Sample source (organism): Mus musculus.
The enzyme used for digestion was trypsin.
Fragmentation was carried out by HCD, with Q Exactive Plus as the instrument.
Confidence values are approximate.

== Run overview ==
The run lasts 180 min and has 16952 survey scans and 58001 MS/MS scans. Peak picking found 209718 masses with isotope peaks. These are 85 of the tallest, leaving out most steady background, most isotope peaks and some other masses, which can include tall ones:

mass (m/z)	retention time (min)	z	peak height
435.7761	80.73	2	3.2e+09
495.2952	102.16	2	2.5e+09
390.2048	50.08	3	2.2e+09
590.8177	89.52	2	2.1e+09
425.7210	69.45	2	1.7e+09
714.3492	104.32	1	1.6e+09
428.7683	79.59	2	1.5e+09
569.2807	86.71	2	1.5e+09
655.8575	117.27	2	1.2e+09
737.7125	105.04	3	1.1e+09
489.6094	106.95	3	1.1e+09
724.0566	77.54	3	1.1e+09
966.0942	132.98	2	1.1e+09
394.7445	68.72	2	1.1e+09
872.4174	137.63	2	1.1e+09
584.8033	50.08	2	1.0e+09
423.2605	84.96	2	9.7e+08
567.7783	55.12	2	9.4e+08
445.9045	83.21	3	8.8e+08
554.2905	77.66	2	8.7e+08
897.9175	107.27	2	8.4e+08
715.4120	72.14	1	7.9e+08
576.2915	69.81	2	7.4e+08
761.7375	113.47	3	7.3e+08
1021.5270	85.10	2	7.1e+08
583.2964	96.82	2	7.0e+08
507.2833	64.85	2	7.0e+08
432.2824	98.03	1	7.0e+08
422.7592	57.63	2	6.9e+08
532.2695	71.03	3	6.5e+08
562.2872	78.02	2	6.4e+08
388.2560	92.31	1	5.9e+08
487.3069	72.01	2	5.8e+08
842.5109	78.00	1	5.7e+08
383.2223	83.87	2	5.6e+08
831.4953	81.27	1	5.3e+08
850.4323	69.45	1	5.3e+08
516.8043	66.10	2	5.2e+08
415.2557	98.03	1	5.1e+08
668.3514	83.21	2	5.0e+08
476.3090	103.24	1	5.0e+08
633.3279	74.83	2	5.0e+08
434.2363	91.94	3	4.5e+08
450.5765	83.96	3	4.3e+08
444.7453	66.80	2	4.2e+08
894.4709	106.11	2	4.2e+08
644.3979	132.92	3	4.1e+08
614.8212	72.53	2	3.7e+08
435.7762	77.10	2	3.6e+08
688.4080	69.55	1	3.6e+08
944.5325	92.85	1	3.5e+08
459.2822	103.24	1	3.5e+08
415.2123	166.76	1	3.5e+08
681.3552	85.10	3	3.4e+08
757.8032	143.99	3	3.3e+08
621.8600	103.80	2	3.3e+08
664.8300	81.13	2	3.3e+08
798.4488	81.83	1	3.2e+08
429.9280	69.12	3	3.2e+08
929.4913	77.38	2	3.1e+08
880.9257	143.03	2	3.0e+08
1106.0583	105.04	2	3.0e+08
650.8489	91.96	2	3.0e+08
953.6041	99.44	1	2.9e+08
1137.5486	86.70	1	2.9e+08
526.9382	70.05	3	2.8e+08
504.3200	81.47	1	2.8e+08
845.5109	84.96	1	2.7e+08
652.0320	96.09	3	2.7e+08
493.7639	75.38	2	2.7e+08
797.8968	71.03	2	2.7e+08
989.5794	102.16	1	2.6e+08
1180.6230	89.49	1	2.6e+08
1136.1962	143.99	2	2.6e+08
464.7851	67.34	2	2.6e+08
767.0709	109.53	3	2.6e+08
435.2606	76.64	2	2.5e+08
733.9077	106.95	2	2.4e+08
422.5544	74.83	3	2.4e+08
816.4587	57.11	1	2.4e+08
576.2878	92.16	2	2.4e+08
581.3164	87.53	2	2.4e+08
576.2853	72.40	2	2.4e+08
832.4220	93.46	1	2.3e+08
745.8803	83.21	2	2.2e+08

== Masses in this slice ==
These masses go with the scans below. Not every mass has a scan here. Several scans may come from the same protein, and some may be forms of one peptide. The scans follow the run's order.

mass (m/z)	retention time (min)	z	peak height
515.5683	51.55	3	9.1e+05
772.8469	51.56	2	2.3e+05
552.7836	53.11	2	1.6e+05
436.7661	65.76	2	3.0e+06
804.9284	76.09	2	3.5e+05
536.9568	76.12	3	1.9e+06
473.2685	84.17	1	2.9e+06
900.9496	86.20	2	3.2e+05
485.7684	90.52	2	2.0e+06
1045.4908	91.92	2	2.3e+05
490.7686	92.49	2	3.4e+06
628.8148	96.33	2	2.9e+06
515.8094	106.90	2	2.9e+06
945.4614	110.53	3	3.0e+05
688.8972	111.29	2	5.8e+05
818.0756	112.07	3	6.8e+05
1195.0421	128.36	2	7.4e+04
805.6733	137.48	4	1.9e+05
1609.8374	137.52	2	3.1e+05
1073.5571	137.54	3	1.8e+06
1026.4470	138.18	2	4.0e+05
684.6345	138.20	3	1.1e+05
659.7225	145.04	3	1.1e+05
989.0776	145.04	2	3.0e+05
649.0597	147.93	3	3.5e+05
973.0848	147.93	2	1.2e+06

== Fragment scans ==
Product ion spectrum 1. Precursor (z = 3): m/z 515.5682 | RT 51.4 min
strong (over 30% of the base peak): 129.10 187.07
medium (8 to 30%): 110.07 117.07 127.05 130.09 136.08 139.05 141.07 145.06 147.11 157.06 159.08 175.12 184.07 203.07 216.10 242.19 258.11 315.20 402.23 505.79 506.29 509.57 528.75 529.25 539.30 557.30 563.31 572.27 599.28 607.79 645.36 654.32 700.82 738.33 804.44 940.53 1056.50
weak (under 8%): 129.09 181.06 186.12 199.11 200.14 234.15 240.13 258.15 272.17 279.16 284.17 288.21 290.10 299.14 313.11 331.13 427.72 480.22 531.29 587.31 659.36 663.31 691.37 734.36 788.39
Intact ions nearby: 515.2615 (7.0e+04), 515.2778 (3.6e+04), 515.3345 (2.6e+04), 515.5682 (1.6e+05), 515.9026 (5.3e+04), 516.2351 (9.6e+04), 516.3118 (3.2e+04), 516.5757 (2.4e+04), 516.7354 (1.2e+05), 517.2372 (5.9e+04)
Peaks accounted for:
y1+	147.11
y3+	315.20
y4+	402.23
y5+	539.30
y6+	654.32
y8++	427.72
y10+	1056.50
y10++	528.75
y11++	572.27
y12++	607.79
y14++	700.82
b2+	145.06
b4+	331.13
y1-H2O+	129.10
y1-NH3+	130.09
y2-H2O+	200.14
y13-H2O++	663.31
b2-H2O+	127.05
b3-H2O+	184.07
b4-H2O+	313.11
a2+	117.07
p-H2O+++	509.57
internal GEA	258.11
internal SSD	290.10
immonium H	110.07
y10++ M+1	529.25
Ranking: {"GSGEASSDSIDHSPAK": 0.99}
Source protein: Histone-lysine N-methyltransferase SUV39H2 (Suv39h2, Q9EQQ0)

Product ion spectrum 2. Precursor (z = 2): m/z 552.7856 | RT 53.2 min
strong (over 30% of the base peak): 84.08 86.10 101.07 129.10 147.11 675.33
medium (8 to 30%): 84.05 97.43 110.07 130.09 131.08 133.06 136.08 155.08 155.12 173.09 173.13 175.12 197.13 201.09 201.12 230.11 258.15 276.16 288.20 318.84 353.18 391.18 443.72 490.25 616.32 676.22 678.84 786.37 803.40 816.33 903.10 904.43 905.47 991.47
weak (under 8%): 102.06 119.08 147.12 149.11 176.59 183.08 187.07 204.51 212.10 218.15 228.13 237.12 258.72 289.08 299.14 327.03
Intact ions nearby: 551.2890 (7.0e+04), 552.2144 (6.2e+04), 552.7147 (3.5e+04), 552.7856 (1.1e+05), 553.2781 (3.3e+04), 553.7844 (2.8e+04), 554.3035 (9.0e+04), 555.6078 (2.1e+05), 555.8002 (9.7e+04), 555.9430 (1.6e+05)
Peaks accounted for:
y1+	147.11
y2+	276.16
y3+	391.18
y4+	490.25
y6+	675.33
y7+	803.40
y8+	904.43
y9+	991.47
b2+	201.12
y1-H2O+	129.10
y1-NH3+	130.09
y2-H2O+	258.15
y7-NH3+	786.37
y8-H2O++	443.72
a2+	173.13
internal TQ-H2O	212.10
internal QV	228.13
internal TQ	230.11
immonium E-H2O	84.05
immonium K-NH3	84.08
immonium L/I	86.10
immonium Q	101.07
immonium E	102.06
Ranking: {"LSTQGQVDEK": 0.90}
Source protein: Serine/threonine-protein kinase SMG1 (Smg1, Q8BKX6)

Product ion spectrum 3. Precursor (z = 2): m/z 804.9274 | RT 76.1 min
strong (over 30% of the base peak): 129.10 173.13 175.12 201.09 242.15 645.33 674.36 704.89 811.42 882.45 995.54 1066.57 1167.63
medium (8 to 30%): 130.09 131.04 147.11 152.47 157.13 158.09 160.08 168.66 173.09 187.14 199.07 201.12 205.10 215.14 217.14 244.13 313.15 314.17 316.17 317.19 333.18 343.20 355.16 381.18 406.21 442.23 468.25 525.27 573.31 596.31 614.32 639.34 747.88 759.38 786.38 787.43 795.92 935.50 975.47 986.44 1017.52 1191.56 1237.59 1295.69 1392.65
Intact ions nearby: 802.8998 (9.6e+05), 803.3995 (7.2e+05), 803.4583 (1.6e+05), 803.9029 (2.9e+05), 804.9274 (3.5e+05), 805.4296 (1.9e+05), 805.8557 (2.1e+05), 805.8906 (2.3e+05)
Peaks accounted for:
y1+	175.12
y3+	317.19
y5+	573.31
y6+	674.36
y7+	811.42
y7++	406.21
y8+	882.45
y9+	995.54
y10+	1066.57
y11+	1167.63
y12+	1295.69
y13++	704.89
b2+	201.09
b3+	314.17
b4+	442.23
b6+	614.32
b9+	935.50
b9++	468.25
y1-NH3+	158.09
y12-H2O++	639.34
b5-H2O+	525.27
b6-H2O+	596.31
a2+	173.09
p-H2O++	795.92
internal LQ	242.15
internal LQT	343.20
Ranking: {"AELQTALAHTQQAAR": 0.99}
Source protein: Golgin subfamily A member 2 (Golga2, Q921M4)

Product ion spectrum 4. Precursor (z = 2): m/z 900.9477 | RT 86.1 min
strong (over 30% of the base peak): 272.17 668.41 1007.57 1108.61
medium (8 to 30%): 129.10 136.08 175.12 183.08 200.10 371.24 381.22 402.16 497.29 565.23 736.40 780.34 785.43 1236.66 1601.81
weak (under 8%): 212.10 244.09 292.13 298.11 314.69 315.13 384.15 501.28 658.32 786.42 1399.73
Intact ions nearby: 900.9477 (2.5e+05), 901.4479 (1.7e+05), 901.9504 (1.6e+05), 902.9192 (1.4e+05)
Peaks accounted for:
y1+	175.12
y2+	272.17
y3+	371.24
y6+	668.41
y9+	1007.57
y10+	1108.61
y12+	1399.73
y14+	1601.81
b2+	200.10
b3+	315.13
b4+	402.16
b5+	565.23
b2-NH3+	183.08
b3-NH3+	298.11
b4-H2O+	384.15
internal NP	212.10
internal QD	244.09
internal YQ	292.13
immonium Y	136.08
Ranking: {"AQDSYQTPQNPSIVPR": 0.99}
Source protein: Serine/threonine-protein kinase SMG1 (Smg1, Q8BKX6)

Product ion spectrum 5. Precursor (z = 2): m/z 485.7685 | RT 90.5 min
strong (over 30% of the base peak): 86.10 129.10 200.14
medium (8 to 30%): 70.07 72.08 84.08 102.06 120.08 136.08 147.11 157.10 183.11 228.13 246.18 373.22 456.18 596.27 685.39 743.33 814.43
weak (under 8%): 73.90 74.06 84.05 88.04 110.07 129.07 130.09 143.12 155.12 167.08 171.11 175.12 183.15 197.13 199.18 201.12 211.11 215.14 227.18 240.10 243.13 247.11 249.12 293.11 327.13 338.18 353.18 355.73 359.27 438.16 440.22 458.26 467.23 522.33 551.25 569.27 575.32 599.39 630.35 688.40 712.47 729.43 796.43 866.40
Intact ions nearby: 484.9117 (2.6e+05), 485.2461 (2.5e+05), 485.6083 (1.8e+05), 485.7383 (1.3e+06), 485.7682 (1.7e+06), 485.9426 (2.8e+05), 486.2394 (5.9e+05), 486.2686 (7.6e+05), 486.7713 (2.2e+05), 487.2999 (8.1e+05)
Peaks accounted for:
y1+	147.11
y2+	246.18
y3+	359.27
y4+	522.33
y5+	685.39
y6+	814.43
b2+	157.10
y1-NH3+	130.09
y6-H2O+	796.43
a2+	129.10
internal EY	293.11
internal YY	327.13
internal EYY-H2O	438.16
internal YYL	440.22
internal EYY	456.18
internal EYYL	569.27
immonium V	72.08
immonium E-H2O	84.05
immonium K-NH3	84.08
immonium L/I	86.10
immonium E	102.06
immonium Y	136.08
Ranking: {"GVEYYLVK": 0.99}
Source protein: Histone-lysine N-methyltransferase SUV39H2 (Suv39h2, Q9EQQ0)

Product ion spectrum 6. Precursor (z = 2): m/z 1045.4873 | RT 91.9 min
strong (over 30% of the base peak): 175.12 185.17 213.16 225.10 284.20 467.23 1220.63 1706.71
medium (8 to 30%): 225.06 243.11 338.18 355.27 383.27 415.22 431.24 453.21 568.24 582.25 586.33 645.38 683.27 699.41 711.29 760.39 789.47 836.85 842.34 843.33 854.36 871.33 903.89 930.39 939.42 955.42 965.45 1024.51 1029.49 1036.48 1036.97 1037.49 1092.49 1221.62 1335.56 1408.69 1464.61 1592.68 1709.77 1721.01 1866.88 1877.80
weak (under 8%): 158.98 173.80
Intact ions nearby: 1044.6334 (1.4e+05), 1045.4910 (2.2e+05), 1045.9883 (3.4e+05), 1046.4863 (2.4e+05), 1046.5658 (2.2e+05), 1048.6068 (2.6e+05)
Peaks accounted for:
y1+	175.12
y3+	467.23
y4+	582.25
y5+	711.29
y6+	842.34
y7+	955.42
y8+	1092.49
y10+	1335.56
y11+	1464.61
y12+	1592.68
y13++	854.36
y14++	903.89
y15+	1877.80
y15++	939.42
b2+	213.16
b3+	284.20
b4+	383.27
y15-H2O++	930.39
a2+	185.17
a4+	355.27
p-H2O++	1036.48
p-NH3++	1036.97
Ranking: {"VLAVN(deam)QENEHLMEDYER": 0.95}
Source protein: Alpha-actinin-4 (Actn4, P57780)

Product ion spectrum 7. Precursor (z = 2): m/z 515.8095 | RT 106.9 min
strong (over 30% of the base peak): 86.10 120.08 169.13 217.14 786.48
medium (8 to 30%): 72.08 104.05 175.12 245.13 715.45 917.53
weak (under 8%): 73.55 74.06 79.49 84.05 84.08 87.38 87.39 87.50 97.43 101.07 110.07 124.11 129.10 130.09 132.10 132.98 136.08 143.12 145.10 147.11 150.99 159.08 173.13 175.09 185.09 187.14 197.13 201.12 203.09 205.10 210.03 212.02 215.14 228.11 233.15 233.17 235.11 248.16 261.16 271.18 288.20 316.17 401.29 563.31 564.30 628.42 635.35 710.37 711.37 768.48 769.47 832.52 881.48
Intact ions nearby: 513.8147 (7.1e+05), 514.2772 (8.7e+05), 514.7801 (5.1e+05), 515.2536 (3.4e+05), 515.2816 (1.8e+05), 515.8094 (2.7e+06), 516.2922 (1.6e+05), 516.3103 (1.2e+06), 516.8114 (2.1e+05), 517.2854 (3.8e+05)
Peaks accounted for:
y1+	175.12
y2+	288.20
y3+	401.29
y5+	628.42
y6+	715.45
y7+	786.48
y8+	917.53
b2+	245.13
b3+	316.17
y2-NH3+	271.18
y7-H2O+	768.48
y7-NH3+	769.47
a2+	217.14
internal AS	159.08
internal SL-CO	173.13
internal MA-CO	175.09
internal SL	201.12
internal MA	203.09
immonium L/I	86.10
immonium M	104.05
Ranking: {"IMASLNLLR": 0.99}
Source protein: Glomulin (Glmn, Q8BZM1)

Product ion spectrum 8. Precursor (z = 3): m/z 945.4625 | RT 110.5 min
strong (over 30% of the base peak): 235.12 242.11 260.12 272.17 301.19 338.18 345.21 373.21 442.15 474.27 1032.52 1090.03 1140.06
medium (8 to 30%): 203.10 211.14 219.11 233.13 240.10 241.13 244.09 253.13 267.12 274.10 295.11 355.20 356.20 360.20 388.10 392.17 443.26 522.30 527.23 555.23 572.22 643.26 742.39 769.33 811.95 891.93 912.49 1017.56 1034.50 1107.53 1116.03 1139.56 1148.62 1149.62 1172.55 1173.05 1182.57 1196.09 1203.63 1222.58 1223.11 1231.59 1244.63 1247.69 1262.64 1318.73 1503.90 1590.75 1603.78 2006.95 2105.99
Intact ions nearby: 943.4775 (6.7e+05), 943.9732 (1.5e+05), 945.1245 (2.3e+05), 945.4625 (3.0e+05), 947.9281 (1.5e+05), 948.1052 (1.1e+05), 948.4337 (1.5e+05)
Peaks accounted for:
y4+	474.27
y17++	891.93
y20++	1032.52
y21++	1090.03
y22++	1139.56
b2+	295.11
b3+	442.15
b4+	555.23
b6+	769.33
a2+	267.12
a4+	527.23
internal M(ox)IV	360.20
internal MM(ox)I	392.17
y22++ M+1	1140.06
Ranking: {"YMM(ox)IVDPAISSAGPAGSYRPYDEGLR isolated at M+2": 0.85}
Source protein: Lysosomal alpha-glucosidase (Gaa, P70699)

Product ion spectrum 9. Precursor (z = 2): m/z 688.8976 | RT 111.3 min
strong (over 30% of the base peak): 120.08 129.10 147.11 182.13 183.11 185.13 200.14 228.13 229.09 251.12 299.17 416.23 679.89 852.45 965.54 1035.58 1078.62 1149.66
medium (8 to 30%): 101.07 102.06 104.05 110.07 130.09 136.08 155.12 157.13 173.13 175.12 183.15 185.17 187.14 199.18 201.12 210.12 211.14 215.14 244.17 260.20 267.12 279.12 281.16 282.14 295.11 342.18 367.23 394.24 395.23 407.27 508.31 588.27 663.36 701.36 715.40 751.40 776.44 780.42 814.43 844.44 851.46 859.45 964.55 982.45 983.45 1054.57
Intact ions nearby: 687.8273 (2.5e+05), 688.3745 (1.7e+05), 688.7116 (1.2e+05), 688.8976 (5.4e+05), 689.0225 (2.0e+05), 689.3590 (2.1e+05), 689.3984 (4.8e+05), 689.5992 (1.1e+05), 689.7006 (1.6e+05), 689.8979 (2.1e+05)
Peaks accounted for:
y1+	147.11
y2+	260.20
y3+	407.27
y4+	508.31
y6+	751.40
y7+	852.45
y8+	965.54
y9+	1078.62
y10+	1149.66
b2+	228.13
b3+	299.17
y1-H2O+	129.10
y1-NH3+	130.09
b2-H2O+	210.12
b3-H2O+	281.16
b3-NH3+	282.14
b4-H2O+	394.24
b4-NH3+	395.23
b8-H2O+	851.46
a1+	101.07
a2+	200.14
p-H2O++	679.89
internal AL-CO	157.13
internal AL	185.13
internal LT-CO	187.14
internal LT	215.14
immonium E	102.06
immonium F	120.08
Ranking: {"QVALLTNETFLK": 0.99}
Source protein: Origin recognition complex subunit 3 (Orc3, Q9JK30)
Further peaks fit a co-eluting peptide: AGHNVIALVGGSTALLGDPSGR/3 at m/z 688.05, with y1+ 175.12, y4+ 416.23, y6+ 588.27, b7+ 663.36, y7+ 701.36

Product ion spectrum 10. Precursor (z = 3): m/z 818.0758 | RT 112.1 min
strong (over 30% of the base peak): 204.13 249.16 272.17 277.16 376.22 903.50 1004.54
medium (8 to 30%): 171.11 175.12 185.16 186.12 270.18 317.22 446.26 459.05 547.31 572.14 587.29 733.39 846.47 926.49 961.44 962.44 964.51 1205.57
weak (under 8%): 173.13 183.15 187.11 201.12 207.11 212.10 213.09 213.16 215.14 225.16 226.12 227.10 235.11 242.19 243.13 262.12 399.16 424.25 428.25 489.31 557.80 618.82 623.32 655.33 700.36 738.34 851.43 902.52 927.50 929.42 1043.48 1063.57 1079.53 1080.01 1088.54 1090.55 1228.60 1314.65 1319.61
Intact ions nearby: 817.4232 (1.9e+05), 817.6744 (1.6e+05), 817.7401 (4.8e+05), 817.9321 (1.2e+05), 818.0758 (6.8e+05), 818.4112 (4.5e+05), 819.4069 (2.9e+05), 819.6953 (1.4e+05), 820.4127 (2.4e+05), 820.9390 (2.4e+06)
Peaks accounted for:
y2+	204.13
y3+	317.22
y4+	446.26
y5+	547.31
y6+	733.39
y8+	903.50
y9+	1004.54
b2+	277.16
b3+	376.22
b4+	489.31
b7+	846.47
b9+	1090.55
b10+	1205.57
b11+	1319.61
y2-H2O+	186.12
y2-NH3+	187.11
y4-H2O+	428.25
y10-H2O++	557.80
y19-NH3++	1079.53
a2+	249.16
internal GL	171.11
internal LV-CO	185.16
internal LV	213.16
internal EL-CO	215.14
internal IK	242.19
internal EL	243.13
Ranking: {"YLVIKDNEDDNQTGLWTELGK isolated at M+1": 0.98}
Source protein: Glomulin (Glmn, Q8BZM1)

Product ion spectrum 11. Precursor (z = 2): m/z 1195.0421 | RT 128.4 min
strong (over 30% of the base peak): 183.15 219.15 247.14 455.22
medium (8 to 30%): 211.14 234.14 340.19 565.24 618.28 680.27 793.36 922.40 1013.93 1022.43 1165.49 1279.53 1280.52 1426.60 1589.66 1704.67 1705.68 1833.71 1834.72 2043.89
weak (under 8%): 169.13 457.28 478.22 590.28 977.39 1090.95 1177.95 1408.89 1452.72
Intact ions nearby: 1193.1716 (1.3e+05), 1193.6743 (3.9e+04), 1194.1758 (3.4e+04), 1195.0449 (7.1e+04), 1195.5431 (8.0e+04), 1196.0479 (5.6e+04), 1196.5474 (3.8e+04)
Peaks accounted for:
y2+	234.14
y4+	478.22
y5+	565.24
y6+	680.27
y7+	793.36
y8+	922.40
y10+	1165.49
y11+	1279.53
y12+	1426.60
y13+	1589.66
y14+	1704.67
y15+	1833.71
y17+	2043.89
y17++	1022.43
b2+	247.14
y17-NH3++	1013.93
a2+	219.15
internal PI-CO	183.15
internal PI	211.14
internal PIE	340.19
internal PIED	455.22
internal FVPI	457.28
internal PIEDY	618.28
y14+ M+1	1705.68
y15+ M+1	1834.72
Ranking: {"VFVPIEDYFNNEELDSEDSK": 0.99}
Source protein: Origin recognition complex subunit 3 (Orc3, Q9JK30)

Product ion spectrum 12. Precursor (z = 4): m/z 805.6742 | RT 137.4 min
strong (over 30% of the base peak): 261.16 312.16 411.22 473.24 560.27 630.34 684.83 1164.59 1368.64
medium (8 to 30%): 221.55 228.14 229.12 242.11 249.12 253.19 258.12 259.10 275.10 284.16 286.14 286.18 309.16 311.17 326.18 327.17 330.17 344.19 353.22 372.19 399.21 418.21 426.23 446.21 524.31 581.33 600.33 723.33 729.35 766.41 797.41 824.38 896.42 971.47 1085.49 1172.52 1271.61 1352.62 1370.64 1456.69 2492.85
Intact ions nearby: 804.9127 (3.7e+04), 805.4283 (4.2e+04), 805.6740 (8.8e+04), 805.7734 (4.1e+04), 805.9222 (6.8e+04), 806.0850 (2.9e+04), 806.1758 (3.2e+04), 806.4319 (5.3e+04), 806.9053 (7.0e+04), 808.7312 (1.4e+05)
Peaks accounted for:
y2+	261.16
y4+	473.24
y5+	560.27
y6+	723.33
y7+	824.38
y9+	1085.49
y10+	1172.52
y12+	1368.64
y12++	684.83
b2+	229.12
b3+	330.17
b3-H2O+	312.16
b4-H2O+	411.22
b5-H2O+	524.31
b6-H2O+	581.33
internal QV	228.14
internal FT	249.12
internal SNG	259.10
internal PTQ-H2O	309.16
internal PTQ	327.17
internal LSNG	372.19
internal PTQV	426.23
Ranking: {"EVTVLGVATAPTQVLSNGIPVSNFTYSPDNK isolated at M+1": 0.75, "EVTVLGVATAPTQVLSN(deam)GIPVSNFTYSPDNK": 0.10}
The 1 Da shift has two readings: isotope or deamidation.
Source protein: Lysosomal alpha-glucosidase (Gaa, P70699)

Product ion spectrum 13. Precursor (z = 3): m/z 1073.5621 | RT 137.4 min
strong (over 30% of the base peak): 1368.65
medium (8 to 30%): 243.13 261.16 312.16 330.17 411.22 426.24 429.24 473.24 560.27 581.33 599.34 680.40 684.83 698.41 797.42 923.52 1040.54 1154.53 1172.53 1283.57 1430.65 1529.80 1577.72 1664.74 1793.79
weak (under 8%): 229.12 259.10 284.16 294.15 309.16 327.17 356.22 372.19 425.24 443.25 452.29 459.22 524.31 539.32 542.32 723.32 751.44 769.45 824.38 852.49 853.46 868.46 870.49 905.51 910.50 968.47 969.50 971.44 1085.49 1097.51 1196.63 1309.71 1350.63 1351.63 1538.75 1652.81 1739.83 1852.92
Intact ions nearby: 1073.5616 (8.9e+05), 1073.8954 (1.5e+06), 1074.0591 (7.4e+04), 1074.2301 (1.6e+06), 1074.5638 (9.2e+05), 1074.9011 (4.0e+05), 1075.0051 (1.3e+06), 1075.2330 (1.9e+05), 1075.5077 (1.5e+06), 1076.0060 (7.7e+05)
Peaks accounted for:
y2+	261.16
y4+	473.24
y5+	560.27
y7+	824.38
y8+	971.44
y9+	1085.49
y10+	1172.53
y12+	1368.65
y12++	684.83
y14+	1538.75
y15+	1652.81
y16+	1739.83
y17+	1852.92
b2+	229.12
b3+	330.17
b4+	429.24
b5+	542.32
b6+	599.34
b7+	698.41
b8+	769.45
b9+	870.49
y12-H2O+	1350.63
y12-NH3+	1351.63
b3-H2O+	312.16
b4-H2O+	411.22
b5-H2O+	524.31
b6-H2O+	581.33
b7-H2O+	680.40
b8-H2O+	751.44
b9-H2O+	852.49
b10-H2O+	923.52
internal SNG	259.10
internal PVS	284.16
internal PTQ-H2O	309.16
internal PTQ	327.17
internal LSNG	372.19
internal PTQV	426.24
internal PTQVL	539.32
Ranking: {"EVTVLGVATAPTQVLSNGIPVSNFTYSPDNK": 0.99}
Source protein: Lysosomal alpha-glucosidase (Gaa, P70699)

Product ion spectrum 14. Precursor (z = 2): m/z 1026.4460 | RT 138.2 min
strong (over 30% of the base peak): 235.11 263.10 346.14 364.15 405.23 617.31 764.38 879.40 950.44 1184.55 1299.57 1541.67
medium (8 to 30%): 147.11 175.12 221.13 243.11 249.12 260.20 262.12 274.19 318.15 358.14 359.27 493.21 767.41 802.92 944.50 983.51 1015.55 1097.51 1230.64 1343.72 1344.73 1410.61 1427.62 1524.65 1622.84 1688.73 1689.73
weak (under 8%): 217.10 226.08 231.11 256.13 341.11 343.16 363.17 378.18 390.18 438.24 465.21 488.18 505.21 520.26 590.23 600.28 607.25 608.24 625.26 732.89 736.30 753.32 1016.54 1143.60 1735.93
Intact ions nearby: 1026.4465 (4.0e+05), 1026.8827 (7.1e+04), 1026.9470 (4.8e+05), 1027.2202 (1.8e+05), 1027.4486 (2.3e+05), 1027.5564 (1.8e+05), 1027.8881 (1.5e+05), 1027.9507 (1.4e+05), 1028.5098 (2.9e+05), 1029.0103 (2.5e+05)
Peaks accounted for:
y1+	175.12
y2+	274.19
y3+	405.23
y4+	520.26
y5+	617.31
y6+	764.38
y7+	879.40
y8+	950.44
y9+	1097.51
y10+	1184.55
y11+	1299.57
y12+	1427.62
y13+	1541.67
y14+	1688.73
b2+	263.10
b3+	364.15
b5+	625.26
b6+	753.32
y5-NH3+	600.28
y12-NH3+	1410.61
y13-NH3+	1524.65
b3-H2O+	346.14
b4-H2O+	493.21
b5-H2O+	607.25
b5-NH3+	608.24
b6-NH3+	736.30
a2+	235.11
internal FT-CO	221.13
internal FT-H2O	231.11
internal NQ	243.11
internal FT	249.12
internal FN	262.12
internal NQD	358.14
internal TFN	363.17
internal FNQ	390.18
internal FNQD	505.21
y14+ M+1	1689.73
Ranking: {"DFTFNQDSFADFPDMVR": 0.99}
Source protein: Lysosomal alpha-glucosidase (Gaa, P70699)

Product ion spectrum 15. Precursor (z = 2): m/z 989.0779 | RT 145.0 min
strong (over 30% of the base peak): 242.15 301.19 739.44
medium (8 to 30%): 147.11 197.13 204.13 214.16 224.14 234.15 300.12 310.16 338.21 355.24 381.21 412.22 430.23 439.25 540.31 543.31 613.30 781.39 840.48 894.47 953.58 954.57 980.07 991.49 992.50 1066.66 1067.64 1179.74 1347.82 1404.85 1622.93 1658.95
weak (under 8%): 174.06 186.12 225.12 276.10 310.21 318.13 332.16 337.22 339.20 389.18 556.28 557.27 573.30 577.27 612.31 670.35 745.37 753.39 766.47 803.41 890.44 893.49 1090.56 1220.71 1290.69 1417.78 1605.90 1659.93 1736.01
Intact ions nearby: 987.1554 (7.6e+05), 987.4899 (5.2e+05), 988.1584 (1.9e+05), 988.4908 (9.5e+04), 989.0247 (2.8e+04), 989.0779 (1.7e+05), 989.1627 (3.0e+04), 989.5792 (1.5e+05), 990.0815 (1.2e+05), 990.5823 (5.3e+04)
Peaks accounted for:
y1+	147.11
y2+	204.13
y3+	301.19
y4+	430.23
y5+	543.31
y7+	739.44
y8+	840.48
y9+	953.58
y10+	1066.66
y11+	1179.74
y13+	1347.82
y14+	1404.85
y15+	1622.93
y16+	1736.01
b2+	242.15
b3+	355.24
b4+	573.30
y2-H2O+	186.12
y4-H2O+	412.22
y15-NH3+	1605.90
b2-H2O+	224.14
b2-NH3+	225.12
b3-H2O+	337.22
b3-NH3+	338.21
b4-NH3+	556.28
b5-H2O+	612.31
b5-NH3+	613.30
b7-NH3+	781.39
b8-H2O+	893.49
b8-NH3+	894.47
b11-H2O+	1220.71
b15-H2O+	1658.95
b15-NH3+	1659.93
a2+	214.16
p-H2O++	980.07
internal PV	197.13
internal W(diox)G	276.10
internal PVL	310.21
internal LW(diox)	332.16
internal GPAL	339.20
internal LW(diox)G	389.18
internal PVLE	439.25
Ranking: {"QLLW(diox)GPALLITPVLEPGK": 0.90}
Source protein: Lysosomal alpha-glucosidase (Gaa, P70699)

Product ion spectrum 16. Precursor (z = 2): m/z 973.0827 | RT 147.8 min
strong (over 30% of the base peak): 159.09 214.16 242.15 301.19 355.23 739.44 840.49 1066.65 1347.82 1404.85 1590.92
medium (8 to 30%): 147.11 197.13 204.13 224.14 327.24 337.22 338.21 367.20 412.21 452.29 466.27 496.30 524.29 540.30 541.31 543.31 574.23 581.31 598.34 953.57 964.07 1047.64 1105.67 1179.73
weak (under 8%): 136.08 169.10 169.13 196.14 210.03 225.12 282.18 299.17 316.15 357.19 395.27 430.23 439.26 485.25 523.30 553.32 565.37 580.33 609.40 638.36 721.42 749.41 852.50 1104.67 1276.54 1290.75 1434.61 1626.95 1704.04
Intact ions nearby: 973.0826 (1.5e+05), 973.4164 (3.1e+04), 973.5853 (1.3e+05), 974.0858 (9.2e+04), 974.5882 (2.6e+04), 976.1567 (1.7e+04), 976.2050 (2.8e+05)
Relative to scan 15, the neutral mass is about 31.99 Da lighter. The peaks in common include that scan's y5+, y7+, y8+, y9+, y10+, y11+, y13+ and y14+. Shifted by that mass: scan 15's b4+ to 541.31, y15+ to 1590.92.
Peaks accounted for:
y1+	147.11
y2+	204.13
y3+	301.19
y4+	430.23
y5+	543.31
y7+	739.44
y8+	840.49
y9+	953.57
y10+	1066.65
y11+	1179.73
y13+	1347.82
y14+	1404.85
y15+	1590.92
b2+	242.15
b3+	355.23
b4+	541.31
b5+	598.34
b10+	1105.67
b2-H2O+	224.14
b2-NH3+	225.12
b3-H2O+	337.22
b3-NH3+	338.21
b4-H2O+	523.30
b4-NH3+	524.29
b5-H2O+	580.33
b5-NH3+	581.31
b7-NH3+	749.41
a2+	214.16
a3+	327.24
p-H2O++	964.07
internal PA	169.10
internal PV-CO	169.13
internal PV	197.13
internal PAL	282.18
internal LWG	357.19
internal PALL	395.27
internal PVLE	439.26
internal PALLIT	609.40
immonium W	159.09
Ranking: {"QLLWGPALLITPVLEPGK": 0.99}
Source protein: Lysosomal alpha-glucosidase (Gaa, P70699)

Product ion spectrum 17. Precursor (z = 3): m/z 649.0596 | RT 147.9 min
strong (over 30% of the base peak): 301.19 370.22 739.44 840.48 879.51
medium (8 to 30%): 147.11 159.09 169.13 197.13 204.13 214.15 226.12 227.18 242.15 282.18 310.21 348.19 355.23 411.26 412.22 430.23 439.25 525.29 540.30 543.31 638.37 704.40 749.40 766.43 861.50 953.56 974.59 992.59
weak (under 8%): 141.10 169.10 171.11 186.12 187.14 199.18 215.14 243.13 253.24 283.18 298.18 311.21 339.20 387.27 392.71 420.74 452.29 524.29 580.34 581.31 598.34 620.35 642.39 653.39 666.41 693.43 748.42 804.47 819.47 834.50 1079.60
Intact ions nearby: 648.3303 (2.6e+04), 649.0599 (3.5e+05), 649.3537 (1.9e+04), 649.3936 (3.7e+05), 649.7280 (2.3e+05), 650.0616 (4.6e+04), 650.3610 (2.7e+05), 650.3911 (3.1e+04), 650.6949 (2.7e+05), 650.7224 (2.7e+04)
Same neutral mass as scan 16, in a different charge state and at about the same time. Shared peaks include scan 16's y1+, y2+, y3+, y4+, y5+, y7+, y8+ and y9+.
Peaks accounted for:
y1+	147.11
y2+	204.13
y3+	301.19
y4+	430.23
y5+	543.31
y6+	642.39
y7+	739.44
y7++	370.22
y8+	840.48
y8++	420.74
y9+	953.56
b2+	242.15
b3+	355.23
b5+	598.34
b7+	766.43
b8+	879.51
b9+	992.59
y2-H2O+	186.12
y3-H2O+	283.18
y4-H2O+	412.22
b4-NH3+	524.29
b5-NH3+	581.31
b7-H2O+	748.42
b7-NH3+	749.40
b8-H2O+	861.50
b9-H2O+	974.59
a2+	214.15
internal PA-CO	141.10
internal PA	169.10
internal PV-CO	169.13
internal IT-CO	187.14
internal PV	197.13
internal LL-CO	199.18
internal IT	215.14
internal GPA	226.12
internal LL	227.18
internal LE	243.13
internal PAL	282.18
internal TPV	298.18
internal PVL	310.21
internal GPAL	339.20
internal ITPV	411.26
internal PVLE	439.25
immonium W	159.09
Ranking: {"QLLWGPALLITPVLEPGK": 0.99}
Source protein: Lysosomal alpha-glucosidase (Gaa, P70699)

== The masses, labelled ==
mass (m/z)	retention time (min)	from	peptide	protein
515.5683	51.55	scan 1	GSGEASSDSIDHSPAK	Suv39h2
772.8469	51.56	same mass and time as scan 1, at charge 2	GSGEASSDSIDHSPAK	Suv39h2
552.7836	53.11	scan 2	LSTQGQVDEK	Smg1
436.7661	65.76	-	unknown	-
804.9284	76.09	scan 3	AELQTALAHTQQAAR	Golga2
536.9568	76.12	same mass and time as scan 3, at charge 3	AELQTALAHTQQAAR	Golga2
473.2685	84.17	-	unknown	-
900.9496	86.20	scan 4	AQDSYQTPQNPSIVPR	Smg1
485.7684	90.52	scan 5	GVEYYLVK	Suv39h2
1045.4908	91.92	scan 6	VLAVN(deam)QENEHLMEDYER	Actn4
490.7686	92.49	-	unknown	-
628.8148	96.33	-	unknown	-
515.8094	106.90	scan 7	IMASLNLLR	Glmn
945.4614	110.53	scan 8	YMM(ox)IVDPAISSAGPAGSYRPYDEGLR isolated at M+2	Gaa
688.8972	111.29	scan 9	QVALLTNETFLK	Orc3
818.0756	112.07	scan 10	YLVIKDNEDDNQTGLWTELGK isolated at M+1	Glmn
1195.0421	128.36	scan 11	VFVPIEDYFNNEELDSEDSK	Orc3
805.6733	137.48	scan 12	EVTVLGVATAPTQVLSNGIPVSNFTYSPDNK isolated at M+1 (uncertain)	Gaa
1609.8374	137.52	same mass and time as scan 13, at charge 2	EVTVLGVATAPTQVLSNGIPVSNFTYSPDNK	Gaa
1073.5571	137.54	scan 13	EVTVLGVATAPTQVLSNGIPVSNFTYSPDNK	Gaa
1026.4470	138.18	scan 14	DFTFNQDSFADFPDMVR	Gaa
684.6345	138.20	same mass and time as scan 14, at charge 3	DFTFNQDSFADFPDMVR	Gaa
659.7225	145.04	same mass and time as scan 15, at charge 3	QLLW(diox)GPALLITPVLEPGK	Gaa
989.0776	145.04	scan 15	QLLW(diox)GPALLITPVLEPGK	Gaa
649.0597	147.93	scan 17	QLLWGPALLITPVLEPGK	Gaa
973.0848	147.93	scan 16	QLLWGPALLITPVLEPGK	Gaa

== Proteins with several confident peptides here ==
- Scans 1 and 5: 2 peptides of Histone-lysine N-methyltransferase SUV39H2 (Suv39h2, Q9EQQ0). These scans cover residues 131-138 and 443-458 of its 477 residues.
- Scans 2 and 4: 2 peptides of Serine/threonine-protein kinase SMG1 (Smg1, Q8BKX6). These scans cover residues 1467-1476 and 2231-2246 of its 3658 residues.
- Scans 7 and 10: 2 peptides of Glomulin (Glmn, Q8BZM1). These scans cover residues 469-498 of its 596 residues.
- Scans 8, 12, 13, 14, 15, 16 and 17: 4 peptides of Lysosomal alpha-glucosidase (Gaa, P70699). These scans cover residues 413-429, 438-463, 743-760 and 904-934 of its 953 residues.
- Scans 9 and 11: 2 peptides of Origin recognition complex subunit 3 (Orc3, Q9JK30). These scans cover residues 29-48 and 390-401 of its 715 residues.